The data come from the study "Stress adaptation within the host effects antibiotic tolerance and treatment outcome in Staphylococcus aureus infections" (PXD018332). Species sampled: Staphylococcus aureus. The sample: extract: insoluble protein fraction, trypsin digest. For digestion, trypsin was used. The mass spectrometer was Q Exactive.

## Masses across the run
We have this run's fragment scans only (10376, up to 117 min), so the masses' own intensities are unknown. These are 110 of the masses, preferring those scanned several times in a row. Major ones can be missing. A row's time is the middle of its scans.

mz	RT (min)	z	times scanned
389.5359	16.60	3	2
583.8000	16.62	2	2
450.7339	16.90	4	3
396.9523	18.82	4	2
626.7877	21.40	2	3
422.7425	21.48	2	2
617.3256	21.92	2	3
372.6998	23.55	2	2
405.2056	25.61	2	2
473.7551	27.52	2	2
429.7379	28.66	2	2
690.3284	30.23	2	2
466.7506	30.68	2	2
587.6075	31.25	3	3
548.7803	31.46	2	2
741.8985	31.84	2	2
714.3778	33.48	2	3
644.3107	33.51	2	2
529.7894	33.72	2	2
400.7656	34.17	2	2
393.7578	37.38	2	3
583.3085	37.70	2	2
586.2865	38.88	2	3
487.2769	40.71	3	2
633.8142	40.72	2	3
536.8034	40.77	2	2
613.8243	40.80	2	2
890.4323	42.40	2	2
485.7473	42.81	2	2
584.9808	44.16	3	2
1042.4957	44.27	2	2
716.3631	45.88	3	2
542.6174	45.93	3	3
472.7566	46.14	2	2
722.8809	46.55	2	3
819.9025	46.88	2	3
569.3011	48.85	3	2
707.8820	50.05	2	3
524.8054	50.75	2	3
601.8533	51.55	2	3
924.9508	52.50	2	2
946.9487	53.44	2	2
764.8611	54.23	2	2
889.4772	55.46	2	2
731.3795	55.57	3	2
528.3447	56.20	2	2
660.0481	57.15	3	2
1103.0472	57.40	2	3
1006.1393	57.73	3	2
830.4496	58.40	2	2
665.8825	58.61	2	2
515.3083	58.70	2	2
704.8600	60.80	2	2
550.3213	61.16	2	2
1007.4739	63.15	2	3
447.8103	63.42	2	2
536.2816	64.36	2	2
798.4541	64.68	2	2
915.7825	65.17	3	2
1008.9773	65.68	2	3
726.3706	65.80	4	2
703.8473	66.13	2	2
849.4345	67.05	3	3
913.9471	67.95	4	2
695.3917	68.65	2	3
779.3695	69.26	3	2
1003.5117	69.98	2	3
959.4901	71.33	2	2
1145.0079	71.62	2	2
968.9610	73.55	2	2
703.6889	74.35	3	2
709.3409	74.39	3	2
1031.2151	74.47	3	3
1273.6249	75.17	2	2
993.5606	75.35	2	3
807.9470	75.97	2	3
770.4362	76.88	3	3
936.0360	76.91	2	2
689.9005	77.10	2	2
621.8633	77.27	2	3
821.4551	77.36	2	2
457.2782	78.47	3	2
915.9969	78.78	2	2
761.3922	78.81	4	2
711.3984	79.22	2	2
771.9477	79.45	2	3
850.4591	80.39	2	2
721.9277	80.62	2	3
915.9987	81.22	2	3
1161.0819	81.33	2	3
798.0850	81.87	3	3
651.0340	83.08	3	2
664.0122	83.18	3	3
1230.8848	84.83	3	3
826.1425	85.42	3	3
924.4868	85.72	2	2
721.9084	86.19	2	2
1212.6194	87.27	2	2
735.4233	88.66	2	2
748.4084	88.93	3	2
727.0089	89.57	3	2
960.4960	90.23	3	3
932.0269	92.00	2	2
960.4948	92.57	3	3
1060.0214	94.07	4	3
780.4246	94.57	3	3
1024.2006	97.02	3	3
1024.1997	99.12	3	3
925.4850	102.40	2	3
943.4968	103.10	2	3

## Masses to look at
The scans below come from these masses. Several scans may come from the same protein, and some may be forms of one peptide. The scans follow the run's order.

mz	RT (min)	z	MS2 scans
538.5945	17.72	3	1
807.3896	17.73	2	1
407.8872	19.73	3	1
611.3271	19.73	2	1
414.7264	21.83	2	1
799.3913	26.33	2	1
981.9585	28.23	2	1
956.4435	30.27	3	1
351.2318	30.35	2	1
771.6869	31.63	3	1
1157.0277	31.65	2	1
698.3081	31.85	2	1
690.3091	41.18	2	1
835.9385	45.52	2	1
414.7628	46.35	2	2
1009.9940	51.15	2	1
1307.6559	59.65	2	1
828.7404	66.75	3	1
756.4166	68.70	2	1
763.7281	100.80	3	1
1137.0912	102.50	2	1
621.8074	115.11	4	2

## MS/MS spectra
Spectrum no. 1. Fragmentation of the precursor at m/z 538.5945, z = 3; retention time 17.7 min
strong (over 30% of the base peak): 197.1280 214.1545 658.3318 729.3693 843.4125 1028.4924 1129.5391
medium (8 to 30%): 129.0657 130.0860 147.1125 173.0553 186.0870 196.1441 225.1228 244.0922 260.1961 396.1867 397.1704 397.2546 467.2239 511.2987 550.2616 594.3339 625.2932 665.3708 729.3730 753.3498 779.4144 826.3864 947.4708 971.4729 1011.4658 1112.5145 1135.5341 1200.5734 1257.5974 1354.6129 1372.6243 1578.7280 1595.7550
Putative IDs:
- QIDGATGQNAM(ox)NHIK (0.99)
Identified fragments: {"int GA": 129.0657, "y1-NH3": 130.0860, "y1": 147.1125, "int DG": 173.0553, "int GQ": 186.0870, "a2": 214.1545, "b2-NH3": 225.1228, "int DGA": 244.0922, "y2": 260.1961, "b4-H2O": 396.1867, "b4-NH3": 397.1704, "y3": 397.2546, "b5-H2O": 467.2239, "y4": 511.2987, "y5-CH4SO": 594.3339, "b7-H2O": 625.2932, "y5": 658.3318, "y6-CH4SO": 665.3708, "y6": 729.3730, "b8-H2O": 753.3498, "y7-CH4SO": 779.4144, "y7-NH3": 826.3864, "y7": 843.4125, "y8": 971.4729, "y9-NH3": 1011.4658, "y9": 1028.4924, "y10-NH3": 1112.5145, "y10": 1129.5391, "y11": 1200.5734, "y12": 1257.5974, "y13-H2O": 1354.6129, "y13": 1372.6243}

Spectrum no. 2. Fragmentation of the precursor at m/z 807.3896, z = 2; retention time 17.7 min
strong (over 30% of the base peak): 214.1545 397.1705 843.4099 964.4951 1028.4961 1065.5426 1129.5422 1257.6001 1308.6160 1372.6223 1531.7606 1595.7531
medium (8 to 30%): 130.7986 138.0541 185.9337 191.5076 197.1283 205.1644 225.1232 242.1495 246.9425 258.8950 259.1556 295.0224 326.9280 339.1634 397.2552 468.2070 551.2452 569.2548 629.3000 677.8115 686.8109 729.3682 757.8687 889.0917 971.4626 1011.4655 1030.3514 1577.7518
Same neutral mass as scan 1, at another charge and at about the same time. Recurring here: that scan's y3, y6, y7, y8, y9, y10, y12 and y13.
Putative IDs:
- QIDGATGQNAM(ox)NHIK (0.99)
Identified fragments: {"a2": 214.1545, "b2-NH3": 225.1232, "b2": 242.1495, "b3-H2O": 339.1634, "b4-NH3": 397.1705, "y3": 397.2552, "b5-NH3": 468.2070, "b6-NH3": 569.2548, "y12²⁺": 629.3000, "y13-H2O²⁺": 677.8115, "y13²⁺": 686.8109, "y6": 729.3682, "y7": 843.4099, "y9-CH4SO": 964.4951, "y8": 971.4626, "y9-NH3": 1011.4655, "y9": 1028.4961, "y10-CH4SO": 1065.5426, "y10": 1129.5422, "y12": 1257.6001, "y13-CH4SO": 1308.6160, "y13": 1372.6223}

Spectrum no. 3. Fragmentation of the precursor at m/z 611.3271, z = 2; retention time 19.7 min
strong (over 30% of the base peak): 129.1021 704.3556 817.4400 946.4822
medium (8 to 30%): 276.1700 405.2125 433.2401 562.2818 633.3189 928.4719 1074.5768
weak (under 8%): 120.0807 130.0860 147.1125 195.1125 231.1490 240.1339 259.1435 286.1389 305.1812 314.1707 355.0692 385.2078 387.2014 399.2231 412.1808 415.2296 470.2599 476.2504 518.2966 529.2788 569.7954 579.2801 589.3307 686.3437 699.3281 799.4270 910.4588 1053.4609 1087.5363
Putative IDs:
- FKEIAAEQGTK (0.99)
Identified fragments: {"imm(F)": 120.0807, "y1-H2O": 129.1021, "y1-NH3": 130.0860, "y1": 147.1125, "b2-NH3": 259.1435, "b2": 276.1700, "y3": 305.1812, "int EIA": 314.1707, "int EIAA": 385.2078, "b3-H2O": 387.2014, "b3": 405.2125, "y4-H2O": 415.2296, "y4": 433.2401, "b4": 518.2966, "y5": 562.2818, "b5": 589.3307, "y6": 633.3189, "y7-H2O": 686.3437, "y7": 704.3556, "y8-H2O": 799.4270, "y8": 817.4400, "y9-H2O": 928.4719, "y9": 946.4822, "y10": 1074.5768}

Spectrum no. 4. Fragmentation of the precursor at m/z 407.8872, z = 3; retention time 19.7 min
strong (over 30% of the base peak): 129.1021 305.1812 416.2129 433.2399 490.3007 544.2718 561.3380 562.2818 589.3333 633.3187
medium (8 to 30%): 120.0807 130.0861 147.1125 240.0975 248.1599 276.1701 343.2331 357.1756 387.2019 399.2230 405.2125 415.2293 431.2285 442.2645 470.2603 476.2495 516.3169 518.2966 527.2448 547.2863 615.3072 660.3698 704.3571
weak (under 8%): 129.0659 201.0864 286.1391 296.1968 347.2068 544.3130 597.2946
The same neutral mass as scan 3, in a different charge state and at about the same time. Shared peaks include scan 3's b4, b5, y1, y3, y4, y5, y6 and y7.
Putative IDs:
- FKEIAAEQGTK (0.99)
Identified fragments: {"imm(F)": 120.0807, "y1-H2O": 129.1021, "y1-NH3": 130.0861, "y1": 147.1125, "int AE": 201.0864, "y2": 248.1599, "b2": 276.1701, "y3": 305.1812, "b3-H2O": 387.2019, "b3": 405.2125, "y4-H2O": 415.2293, "y4-NH3": 416.2129, "y4": 433.2399, "int KEIA": 442.2645, "a4": 490.3007, "b4": 518.2966, "y5-H2O": 544.2718, "a5": 561.3380, "y5": 562.2818, "b5": 589.3333, "y6-H2O": 615.3072, "y6": 633.3187, "b6": 660.3698, "y7": 704.3571}

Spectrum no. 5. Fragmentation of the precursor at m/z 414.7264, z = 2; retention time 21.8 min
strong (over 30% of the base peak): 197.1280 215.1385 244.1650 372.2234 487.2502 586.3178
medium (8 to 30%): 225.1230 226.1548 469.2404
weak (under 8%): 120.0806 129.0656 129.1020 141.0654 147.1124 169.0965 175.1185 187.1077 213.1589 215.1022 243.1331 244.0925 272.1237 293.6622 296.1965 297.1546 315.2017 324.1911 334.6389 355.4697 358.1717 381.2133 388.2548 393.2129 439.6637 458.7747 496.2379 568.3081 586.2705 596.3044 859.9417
Putative IDs:
- ELVDGAPK (0.99)
Identified fragments: {"int GA": 129.0656, "y1-H2O": 129.1020, "y1": 147.1124, "int AP": 169.0965, "int VD-CO": 187.1077, "int LV": 213.1589, "int VD": 215.1022, "a2": 215.1385, "b2-H2O": 225.1230, "y2-H2O": 226.1548, "b2": 243.1331, "int DGA": 244.0925, "y2": 244.1650, "int VDG": 272.1237, "y6²⁺": 293.6622, "y3": 315.2017, "b3-H2O": 324.1911, "y4": 372.2234, "y5-H2O": 469.2404, "y5": 487.2502, "b5-H2O": 496.2379, "y6-H2O": 568.3081, "y6": 586.3178}

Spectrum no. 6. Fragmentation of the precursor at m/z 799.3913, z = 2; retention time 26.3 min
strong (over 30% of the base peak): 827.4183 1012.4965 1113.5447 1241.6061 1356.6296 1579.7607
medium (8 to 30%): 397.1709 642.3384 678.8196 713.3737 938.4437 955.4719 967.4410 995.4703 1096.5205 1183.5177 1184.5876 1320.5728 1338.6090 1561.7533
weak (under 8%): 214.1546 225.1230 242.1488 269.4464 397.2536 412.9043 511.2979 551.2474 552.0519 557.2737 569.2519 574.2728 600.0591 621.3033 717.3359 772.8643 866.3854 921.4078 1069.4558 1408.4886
Against scan 1, this peptide measures about 15.99 Da lighter. Shared peaks include scan 1's y3 and y4. Shifted by that mass: scan 1's y5 to 642.3384, y6 to 713.3737, y7 to 827.4183, y8 to 955.4719, y9 to 1012.4965.
Putative IDs:
- QIDGATGQNAMNHIK (0.99)
Identified fragments: {"a2": 214.1546, "b2-NH3": 225.1230, "b2": 242.1488, "b4-NH3": 397.1709, "y3": 397.2536, "y4": 511.2979, "y10²⁺": 557.2737, "b6-NH3": 569.2519, "y12²⁺": 621.3033, "y5": 642.3384, "y13²⁺": 678.8196, "y6": 713.3737, "b14-H2O²⁺": 717.3359, "y7": 827.4183, "y8": 955.4719, "y9-NH3": 995.4703, "y9": 1012.4965, "y10-NH3": 1096.5205, "y10": 1113.5447, "b12-H2O": 1183.5177, "y11": 1184.5876, "y12": 1241.6061, "b13-H2O": 1320.5728, "y13": 1356.6296}

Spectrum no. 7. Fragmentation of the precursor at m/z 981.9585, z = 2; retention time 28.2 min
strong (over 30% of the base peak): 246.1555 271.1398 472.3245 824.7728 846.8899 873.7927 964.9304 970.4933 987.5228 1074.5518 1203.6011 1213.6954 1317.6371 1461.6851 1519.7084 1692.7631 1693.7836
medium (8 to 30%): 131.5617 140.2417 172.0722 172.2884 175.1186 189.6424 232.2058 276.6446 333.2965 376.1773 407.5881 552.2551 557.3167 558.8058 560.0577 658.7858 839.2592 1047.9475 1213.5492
Putative IDs:
- NGVSSGGSNESNGNTELIAR (0.99)
Identified fragments: {"b2": 172.0722, "y1": 175.1186, "y2": 246.1555, "b3": 271.1398, "y4": 472.3245, "y17²⁺": 846.8899, "y9-NH3": 970.4933, "y9": 987.5228, "y10": 1074.5518, "y11": 1203.6011, "y12": 1317.6371, "y14": 1461.6851, "y17": 1692.7631}

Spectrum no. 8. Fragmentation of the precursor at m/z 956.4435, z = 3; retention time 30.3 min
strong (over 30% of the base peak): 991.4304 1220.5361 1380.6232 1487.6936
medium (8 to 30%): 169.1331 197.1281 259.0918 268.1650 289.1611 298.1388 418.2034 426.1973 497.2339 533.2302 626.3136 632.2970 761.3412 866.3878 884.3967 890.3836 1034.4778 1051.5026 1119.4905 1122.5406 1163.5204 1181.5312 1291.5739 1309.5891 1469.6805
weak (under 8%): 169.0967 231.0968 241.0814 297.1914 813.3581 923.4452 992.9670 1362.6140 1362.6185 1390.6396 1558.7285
Putative IDs:
- EEPAKEEAPAEQAPVATQTEEVDENR (0.99)
Identified fragments: {"int PA": 169.0967, "int PV-CO": 169.1331, "int PV": 197.1281, "a2": 231.0968, "b2-H2O": 241.0814, "b2": 259.0918, "int APV": 268.1650, "y2": 289.1611, "int PAK": 297.1914, "int EPA": 298.1388, "y3": 418.2034, "int PAEQ": 426.1973, "int PAEQA": 497.2339, "y4": 533.2302, "int PAKEEA": 626.3136, "y5": 632.2970, "y6": 761.3412, "b7": 813.3581, "b8-H2O": 866.3878, "b8": 884.3967, "y7": 890.3836, "y8": 991.4304, "b10-H2O": 1034.4778, "y9": 1119.4905, "b11-H2O": 1163.5204, "b11": 1181.5312, "y10": 1220.5361, "y11": 1291.5739, "b12": 1309.5891, "b13-H2O": 1362.6185, "b13": 1380.6232, "y12": 1390.6396, "y13-H2O": 1469.6805, "y13": 1487.6936, "y14": 1558.7285}

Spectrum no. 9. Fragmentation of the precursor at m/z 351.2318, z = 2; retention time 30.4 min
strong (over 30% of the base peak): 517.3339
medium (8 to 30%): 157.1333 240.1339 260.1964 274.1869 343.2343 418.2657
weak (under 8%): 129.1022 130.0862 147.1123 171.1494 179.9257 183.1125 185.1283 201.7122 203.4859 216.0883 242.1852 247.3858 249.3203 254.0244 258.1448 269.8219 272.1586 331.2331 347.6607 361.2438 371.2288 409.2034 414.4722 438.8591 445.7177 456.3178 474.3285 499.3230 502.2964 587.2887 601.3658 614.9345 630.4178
Putative IDs:
- ALVSALK (0.99)
Identified fragments: {"y1-H2O": 129.1022, "y1-NH3": 130.0862, "y1": 147.1123, "a2": 157.1333, "b2": 185.1283, "int VSA-H2O": 240.1339, "y2-H2O": 242.1852, "int VSA": 258.1448, "y2": 260.1964, "int SAL": 272.1586, "y3": 331.2331, "a4": 343.2343, "b4": 371.2288, "y4": 418.2657, "y5-H2O": 499.3230, "y5": 517.3339, "y6": 630.4178}

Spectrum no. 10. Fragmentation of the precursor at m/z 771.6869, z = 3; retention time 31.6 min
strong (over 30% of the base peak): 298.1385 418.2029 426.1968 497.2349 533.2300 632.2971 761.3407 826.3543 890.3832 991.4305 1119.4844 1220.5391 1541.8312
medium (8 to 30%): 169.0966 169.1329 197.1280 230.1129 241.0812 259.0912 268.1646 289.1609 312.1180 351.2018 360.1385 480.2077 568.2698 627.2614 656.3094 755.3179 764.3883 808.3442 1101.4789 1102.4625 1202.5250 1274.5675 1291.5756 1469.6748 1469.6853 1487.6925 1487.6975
Compared with scan 8, this peptide measures about 554.27 Da lighter. The peaks in common include that scan's y5, y6, y7, y8, y9, y10, y11 and y13. Shifted by that mass: that scan's b11 to 627.2614 (b6 here), b12 to 755.3179 (b7 here), b13 to 826.3543 (b8 here).
Putative IDs:
- EEAPAEQAPVATQTEEVDENR (0.99)
Identified fragments: {"int AP": 169.0966, "int PV-CO": 169.1329, "int PV": 197.1280, "int TQ": 230.1129, "b2-H2O": 241.0812, "b2": 259.0912, "int APV": 268.1646, "y2": 289.1609, "int EAP": 298.1385, "b3-H2O": 312.1180, "int TEE": 360.1385, "y3": 418.2029, "int PAEQ": 426.1968, "b5-H2O": 480.2077, "int PAEQA": 497.2349, "y4": 533.2300, "b6": 627.2614, "y5": 632.2971, "b7": 755.3179, "y6": 761.3407, "b8-H2O": 808.3442, "b8": 826.3543, "y7": 890.3832, "y8": 991.4305, "y9-H2O": 1101.4789, "y9-NH3": 1102.4625, "y9": 1119.4844, "y10-H2O": 1202.5250, "y10": 1220.5391, "y11": 1291.5756, "y13-H2O": 1469.6853, "y13": 1487.6975}

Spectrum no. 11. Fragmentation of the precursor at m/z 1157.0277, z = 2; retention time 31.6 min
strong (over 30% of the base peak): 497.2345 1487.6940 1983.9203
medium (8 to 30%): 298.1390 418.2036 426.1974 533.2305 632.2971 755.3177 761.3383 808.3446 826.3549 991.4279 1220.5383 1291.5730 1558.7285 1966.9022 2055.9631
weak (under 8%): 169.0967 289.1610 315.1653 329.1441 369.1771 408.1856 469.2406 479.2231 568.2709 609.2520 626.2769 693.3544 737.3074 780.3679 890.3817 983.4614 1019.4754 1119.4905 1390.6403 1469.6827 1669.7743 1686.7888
Same neutral mass as scan 10, at another charge and at about the same time. Recurring here: scan 10's y5, y6, y7, y8, y9, y10, y11 and y13.
Putative IDs:
- EEAPAEQAPVATQTEEVDENR (0.99)
Identified fragments: {"int AP": 169.0967, "y2": 289.1610, "int EAP": 298.1390, "int AEQ": 329.1441, "int EAPA": 369.1771, "y3": 418.2036, "int PAEQ": 426.1974, "int PAEQA": 497.2345, "y4": 533.2305, "b6-H2O": 609.2520, "y5": 632.2971, "b7-H2O": 737.3074, "b7": 755.3177, "y6": 761.3383, "b8-H2O": 808.3446, "b8": 826.3549, "y7": 890.3817, "y18-H2O²⁺": 983.4614, "y8": 991.4279, "y19-NH3²⁺": 1019.4754, "y9": 1119.4905, "y10": 1220.5383, "y11": 1291.5730, "y12": 1390.6403, "y13-H2O": 1469.6827, "y13": 1487.6940, "y14": 1558.7285, "y15-NH3": 1669.7743, "y15": 1686.7888, "y18-NH3": 1966.9022, "y18": 1983.9203}

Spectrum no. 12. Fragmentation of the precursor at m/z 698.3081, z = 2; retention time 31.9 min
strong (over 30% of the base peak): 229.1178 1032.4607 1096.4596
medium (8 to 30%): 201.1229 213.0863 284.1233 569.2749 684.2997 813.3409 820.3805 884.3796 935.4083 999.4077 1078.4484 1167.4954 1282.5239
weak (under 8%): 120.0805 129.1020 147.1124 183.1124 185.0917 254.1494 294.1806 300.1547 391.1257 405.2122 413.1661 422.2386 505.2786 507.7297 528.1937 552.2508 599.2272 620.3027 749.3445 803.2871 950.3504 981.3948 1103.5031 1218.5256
Putative IDs:
- IDAPDAEDM(ox)QFK (0.99)
Identified fragments: {"imm(F)": 120.0805, "y1-H2O": 129.1020, "y1": 147.1124, "int PD-CO": 185.0917, "a2": 201.1229, "int PD": 213.0863, "b2": 229.1178, "int DAP": 284.1233, "y2": 294.1806, "b3": 300.1547, "int DM(ox)Q": 391.1257, "y3-NH3": 405.2122, "int PDAE": 413.1661, "y3": 422.2386, "y4-CH4SO": 505.2786, "int PDAED": 528.1937, "y4-NH3": 552.2508, "y4": 569.2749, "y5-CH4SO": 620.3027, "y5": 684.2997, "y6-CH4SO": 749.3445, "y6": 813.3409, "y7-CH4SO": 820.3805, "y7": 884.3796, "y8-CH4SO": 935.4083, "y8-H2O": 981.3948, "y8": 999.4077, "y9-CH4SO": 1032.4607, "y9-H2O": 1078.4484, "y9": 1096.4596, "y10-CH4SO": 1103.5031, "y10": 1167.4954, "y11-CH4SO": 1218.5256, "y11": 1282.5239}

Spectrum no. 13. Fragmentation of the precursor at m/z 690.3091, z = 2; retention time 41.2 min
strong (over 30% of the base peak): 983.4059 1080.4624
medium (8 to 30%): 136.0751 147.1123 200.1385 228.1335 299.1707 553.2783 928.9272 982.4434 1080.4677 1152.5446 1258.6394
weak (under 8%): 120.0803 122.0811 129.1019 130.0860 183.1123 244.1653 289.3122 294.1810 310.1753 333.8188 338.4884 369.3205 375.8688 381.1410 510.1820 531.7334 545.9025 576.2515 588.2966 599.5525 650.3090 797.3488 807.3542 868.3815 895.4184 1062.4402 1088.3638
Compared with scan 12, this peptide measures about 16.00 Da lighter. Shared peaks include scan 12's y1 and y2. Moved by the same mass: scan 12's y4 to 553.2783, y6 to 797.3488, y7 to 868.3815, y8 to 983.4059, y9 to 1080.4677.
Putative IDs:
- IDAPDAEDMQFK (0.99)
Identified fragments: {"imm(F)": 120.0803, "y1-H2O": 129.1019, "y1-NH3": 130.0860, "y1": 147.1123, "y2": 294.1810, "y9-H2O²⁺": 531.7334, "y4": 553.2783, "y10²⁺": 576.2515, "y6": 797.3488, "y7": 868.3815, "y8": 983.4059, "y9-H2O": 1062.4402, "y9": 1080.4677}

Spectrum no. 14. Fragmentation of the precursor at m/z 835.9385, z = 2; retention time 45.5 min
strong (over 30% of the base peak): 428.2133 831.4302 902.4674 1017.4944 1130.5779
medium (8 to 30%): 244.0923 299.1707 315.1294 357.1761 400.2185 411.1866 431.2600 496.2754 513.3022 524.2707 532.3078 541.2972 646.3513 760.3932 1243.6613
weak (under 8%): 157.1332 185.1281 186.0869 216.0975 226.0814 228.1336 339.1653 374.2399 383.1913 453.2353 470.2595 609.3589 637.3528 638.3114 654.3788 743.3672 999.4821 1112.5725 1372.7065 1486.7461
Putative IDs:
- LANEILDAANNTGGAVK (0.99)
Identified fragments: {"a2": 157.1332, "b2": 185.1281, "int AN": 186.0869, "int NT": 216.0975, "int NE-H2O": 226.0814, "int GAV": 228.1336, "int NE": 244.0923, "b3": 299.1707, "int ANE": 315.1294, "int NEI-H2O": 339.1653, "int NEI": 357.1761, "y4": 374.2399, "a4": 400.2185, "b4-NH3": 411.1866, "b4": 428.2133, "y5": 431.2600, "int NEIL": 470.2595, "a5": 513.3022, "b5-NH3": 524.2707, "y6": 532.3078, "b5": 541.2972, "b6-NH3": 637.3528, "y7": 646.3513, "b6": 654.3788, "y8-NH3": 743.3672, "y8": 760.3932, "y9": 831.4302, "y10": 902.4674, "y11-H2O": 999.4821, "y11": 1017.4944, "y12-H2O": 1112.5725, "y12": 1130.5779, "y13": 1243.6613, "y14": 1372.7065, "y15": 1486.7461}

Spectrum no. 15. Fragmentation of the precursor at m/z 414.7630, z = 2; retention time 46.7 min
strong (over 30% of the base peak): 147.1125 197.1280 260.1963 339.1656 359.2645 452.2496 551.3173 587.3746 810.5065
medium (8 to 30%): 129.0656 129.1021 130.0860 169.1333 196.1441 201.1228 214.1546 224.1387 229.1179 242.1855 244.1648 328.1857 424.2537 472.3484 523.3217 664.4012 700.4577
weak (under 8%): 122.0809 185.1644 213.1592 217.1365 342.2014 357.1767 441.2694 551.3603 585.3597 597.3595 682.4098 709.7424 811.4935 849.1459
Putative IDs:
- QIDLVLK (0.99)
Identified fragments: {"y1-H2O": 129.1021, "y1-NH3": 130.0860, "y1": 147.1125, "int LV-CO": 185.1644, "int ID-CO": 201.1228, "int LV": 213.1592, "a2": 214.1546, "b2-H2O": 224.1387, "int ID": 229.1179, "y2-H2O": 242.1855, "y2": 260.1963, "int DLV": 328.1857, "b3-H2O": 339.1656, "int IDL": 342.2014, "b3": 357.1767, "y3": 359.2645, "int IDLV": 441.2694, "b4-H2O": 452.2496, "y4": 472.3484, "b5-H2O": 551.3173, "y5": 587.3746, "b6-H2O": 664.4012, "b6": 682.4098, "y6": 700.4577}

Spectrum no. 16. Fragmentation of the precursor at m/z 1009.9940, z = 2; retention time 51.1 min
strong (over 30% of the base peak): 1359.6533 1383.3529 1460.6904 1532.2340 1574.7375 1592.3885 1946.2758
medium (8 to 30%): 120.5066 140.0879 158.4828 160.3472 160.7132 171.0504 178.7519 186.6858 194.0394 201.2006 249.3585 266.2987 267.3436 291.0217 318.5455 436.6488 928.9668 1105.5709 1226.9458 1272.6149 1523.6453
Putative IDs:
- YPALNTSFNEEAGEIVHK (0.90)
Identified fragments: {"y11": 1272.6149, "y12": 1359.6533, "y13": 1460.6904, "b14": 1523.6453, "y14": 1574.7375}

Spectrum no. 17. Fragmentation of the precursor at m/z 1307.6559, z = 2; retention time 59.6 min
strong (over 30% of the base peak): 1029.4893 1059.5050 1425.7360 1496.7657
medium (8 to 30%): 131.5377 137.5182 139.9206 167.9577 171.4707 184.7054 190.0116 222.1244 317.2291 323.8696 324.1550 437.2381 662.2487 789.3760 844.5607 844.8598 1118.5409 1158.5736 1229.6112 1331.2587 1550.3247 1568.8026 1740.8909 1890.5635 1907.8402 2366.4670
Putative IDs:
- AIEEEFGVTAAAPVAVAGAAGGADAAAEK (0.60)
Identified fragments: {"y9": 789.3760, "b10-H2O": 1029.4893, "y13": 1059.5050, "b11": 1118.5409, "y14": 1158.5736, "y15": 1229.6112, "y17": 1425.7360, "y18": 1496.7657}

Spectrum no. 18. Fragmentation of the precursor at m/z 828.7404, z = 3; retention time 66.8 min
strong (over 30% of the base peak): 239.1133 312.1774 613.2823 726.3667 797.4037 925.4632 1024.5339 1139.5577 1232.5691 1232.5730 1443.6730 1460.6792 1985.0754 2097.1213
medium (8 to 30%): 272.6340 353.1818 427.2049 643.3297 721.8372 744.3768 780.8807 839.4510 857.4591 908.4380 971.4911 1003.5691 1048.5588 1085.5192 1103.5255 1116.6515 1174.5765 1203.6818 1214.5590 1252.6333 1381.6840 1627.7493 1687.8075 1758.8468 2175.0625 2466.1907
Putative IDs:
- HTAPHVTLMDEIDVQALWDHR (0.99)
Identified fragments: {"b2": 239.1133, "b5²⁺": 272.6340, "y2": 312.1774, "y3": 427.2049, "y4": 613.2823, "b6": 643.3297, "b13-H2O²⁺": 721.8372, "y5": 726.3667, "b7": 744.3768, "y6": 797.4037, "b8-H2O": 839.4510, "b8": 857.4591, "y7-NH3": 908.4380, "y7": 925.4632, "y8": 1024.5339, "b10-H2O": 1085.5192, "b10": 1103.5255, "y9": 1139.5577, "b11-H2O": 1214.5590, "b11": 1232.5730, "y10": 1252.6333, "y11": 1381.6840, "b13": 1460.6792, "y13": 1627.7493, "b15": 1687.8075, "b16": 1758.8468, "y18": 2175.0625}

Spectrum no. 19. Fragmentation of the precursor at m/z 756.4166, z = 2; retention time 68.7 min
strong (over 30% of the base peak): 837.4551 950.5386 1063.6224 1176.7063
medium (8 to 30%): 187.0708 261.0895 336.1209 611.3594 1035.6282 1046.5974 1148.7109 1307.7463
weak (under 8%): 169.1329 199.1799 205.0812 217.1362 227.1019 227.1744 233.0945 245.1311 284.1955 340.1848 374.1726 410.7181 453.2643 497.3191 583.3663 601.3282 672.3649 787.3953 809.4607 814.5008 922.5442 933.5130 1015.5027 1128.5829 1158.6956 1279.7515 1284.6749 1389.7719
Putative IDs:
- RLLNNPELLLMEG (0.99)
Identified fragments: {"y2-H2O": 187.0708, "int LL-CO": 199.1799, "y2": 205.0812, "int LM-CO": 217.1362, "int PE": 227.1019, "int LL": 227.1744, "int ME-CO": 233.0945, "int LM": 245.1311, "int ME": 261.0895, "y3": 336.1209, "int PEL": 340.1848, "int LME": 374.1726, "b7-NH3²⁺": 410.7181, "b4": 497.3191, "a5": 583.3663, "b5": 611.3594, "a7": 809.4607, "b7": 837.4551, "a8": 922.5442, "b8-NH3": 933.5130, "b8": 950.5386, "y9": 1015.5027, "a9": 1035.6282, "b9-NH3": 1046.5974, "b9": 1063.6224, "a10": 1148.7109, "b10-H2O": 1158.6956, "b10": 1176.7063, "a11": 1279.7515, "b11": 1307.7463}

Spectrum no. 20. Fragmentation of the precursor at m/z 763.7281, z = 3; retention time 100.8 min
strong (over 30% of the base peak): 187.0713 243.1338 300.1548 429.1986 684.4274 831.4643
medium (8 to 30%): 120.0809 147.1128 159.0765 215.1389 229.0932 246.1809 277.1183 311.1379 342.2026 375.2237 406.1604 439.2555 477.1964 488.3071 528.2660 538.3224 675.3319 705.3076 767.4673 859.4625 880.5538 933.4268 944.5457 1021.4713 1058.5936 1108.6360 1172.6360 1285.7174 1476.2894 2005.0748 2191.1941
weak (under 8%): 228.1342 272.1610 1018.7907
Putative IDs:
- DALEVFEEAINNIM(ox)PVLEVK (0.99)
Identified fragments: {"imm(F)": 120.0809, "y1": 147.1128, "a2": 159.0765, "b2": 187.0713, "int LE-CO": 215.1389, "int IN": 228.1342, "int NN": 229.0932, "int LE": 243.1338, "y2": 246.1809, "a3": 272.1610, "int FE": 277.1183, "b3": 300.1548, "int LEV": 342.2026, "y3": 375.2237, "int FEE": 406.1604, "b4": 429.1986, "int PVLE": 439.2555, "int FEEA": 477.1964, "y4": 488.3071, "b5": 528.2660, "int PVLEV": 538.3224, "b6": 675.3319, "y6": 684.4274, "y7-CH4SO": 767.4673, "y7": 831.4643, "y8-CH4SO": 880.5538, "b8": 933.4268, "y8": 944.5457, "y9": 1058.5936, "y10-CH4SO": 1108.6360, "y10": 1172.6360, "y11": 1285.7174}

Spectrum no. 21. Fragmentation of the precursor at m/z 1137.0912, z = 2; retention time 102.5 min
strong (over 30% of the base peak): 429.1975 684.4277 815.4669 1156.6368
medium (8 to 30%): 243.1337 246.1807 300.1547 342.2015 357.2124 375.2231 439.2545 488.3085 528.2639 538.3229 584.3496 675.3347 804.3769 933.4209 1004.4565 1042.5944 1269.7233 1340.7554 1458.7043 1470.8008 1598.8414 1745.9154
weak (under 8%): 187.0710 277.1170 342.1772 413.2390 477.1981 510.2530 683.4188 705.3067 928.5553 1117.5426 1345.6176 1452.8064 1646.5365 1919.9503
Against scan 20, the neutral mass is about 15.99 Da lighter. Shared peaks include scan 20's b4, b5, b6, b8, y2, y3, y4 and y6. Shifted by that mass: that scan's y7 to 815.4669, y8 to 928.5553, y9 to 1042.5944, y10 to 1156.6368, y11 to 1269.7233.
Putative IDs:
- DALEVFEEAINNIMPVLEVK (0.99)
Identified fragments: {"b2": 187.0710, "int LE": 243.1337, "y2": 246.1807, "int FE": 277.1170, "b3": 300.1547, "int INN": 342.1772, "int LEV": 342.2015, "y3-H2O": 357.2124, "y3": 375.2231, "int ALEV": 413.2390, "b4": 429.1975, "int PVLE": 439.2545, "int FEEA": 477.1981, "y4": 488.3085, "b5-H2O": 510.2530, "b5": 528.2639, "int PVLEV": 538.3229, "b6": 675.3347, "y6": 684.4277, "b7": 804.3769, "y7": 815.4669, "y8": 928.5553, "b8": 933.4209, "b9": 1004.4565, "y9": 1042.5944, "b10": 1117.5426, "y10": 1156.6368, "y11": 1269.7233, "y12": 1340.7554, "b12": 1345.6176, "b13": 1458.7043, "y14": 1598.8414, "y15": 1745.9154}

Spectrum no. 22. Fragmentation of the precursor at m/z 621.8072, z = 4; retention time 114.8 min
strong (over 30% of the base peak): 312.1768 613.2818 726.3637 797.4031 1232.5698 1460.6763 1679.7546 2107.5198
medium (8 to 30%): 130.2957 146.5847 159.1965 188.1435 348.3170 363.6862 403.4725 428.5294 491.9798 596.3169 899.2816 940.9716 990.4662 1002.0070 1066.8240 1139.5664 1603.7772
Same neutral mass as scan 18, in a different charge state, but 48 min later. Shared peaks include scan 18's b11, b13, y2, y4, y5 and y6.
Putative IDs:
- HTAPHVTLMDEIDVQALWDHR (0.90)
Identified fragments: {"y2": 312.1768, "y5²⁺": 363.6862, "y4": 613.2818, "y5": 726.3637, "y6": 797.4031, "b11": 1232.5698, "b13": 1460.6763}

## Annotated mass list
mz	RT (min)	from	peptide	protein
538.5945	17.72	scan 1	QIDGATGQNAM(ox)NHIK	pdhC
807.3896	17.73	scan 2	QIDGATGQNAM(ox)NHIK	pdhC
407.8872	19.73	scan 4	FKEIAAEQGTK	pdhC
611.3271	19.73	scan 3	FKEIAAEQGTK	pdhC
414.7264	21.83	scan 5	ELVDGAPK	rplL
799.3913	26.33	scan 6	QIDGATGQNAMNHIK	pdhC
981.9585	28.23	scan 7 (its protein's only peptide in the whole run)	NGVSSGGSNESNGNTELIAR	kdpC1 (rests on one peptide)
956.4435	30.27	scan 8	EEPAKEEAPAEQAPVATQTEEVDENR	pdhC
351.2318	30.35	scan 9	ALVSALK	pdhC
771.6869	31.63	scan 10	EEAPAEQAPVATQTEEVDENR	pdhC
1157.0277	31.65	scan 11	EEAPAEQAPVATQTEEVDENR	pdhC
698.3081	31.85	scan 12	IDAPDAEDM(ox)QFK	pdhC
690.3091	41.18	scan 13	IDAPDAEDMQFK	pdhC
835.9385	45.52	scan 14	LANEILDAANNTGGAVK	rpsG
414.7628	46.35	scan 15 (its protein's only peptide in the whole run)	QIDLVLK	Fibrinogen-binding protein (A0A2X2M9U8) (rests on one peptide)
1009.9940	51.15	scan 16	YPALNTSFNEEAGEIVHK	pdhC
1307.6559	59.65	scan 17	AIEEEFGVTAAAPVAVAGAAGGADAAAEK (uncertain)	rplL, if the peptide is right
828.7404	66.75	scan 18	HTAPHVTLMDEIDVQALWDHR	pdhC
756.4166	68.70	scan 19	RLLNNPELLLMEG	pdhC
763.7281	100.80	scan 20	DALEVFEEAINNIM(ox)PVLEVK	rpsG
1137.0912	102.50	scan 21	DALEVFEEAINNIMPVLEVK	rpsG
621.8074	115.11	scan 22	HTAPHVTLMDEIDVQALWDHR	pdhC

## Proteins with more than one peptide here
- Scans 1, 2, 3, 4, 6, 8, 9, 10, 11, 12, 13, 16, 18, 19 and 22: 9 peptides of Dihydrolipoyllysine-residue acetyltransferase component of pyruvate dehydrogenase complex (pdhC, Q59821). These scans cover residues 76-87, 97-122, 221-241, 244-254, 264-270, 272-289 and 403-430 of its 430 residues.
- Scans 14, 20 and 21: 2 peptides of Small ribosomal subunit protein uS7 (rpsG, P66615). These scans cover residues 57-76 and 120-136 of its 156 residues.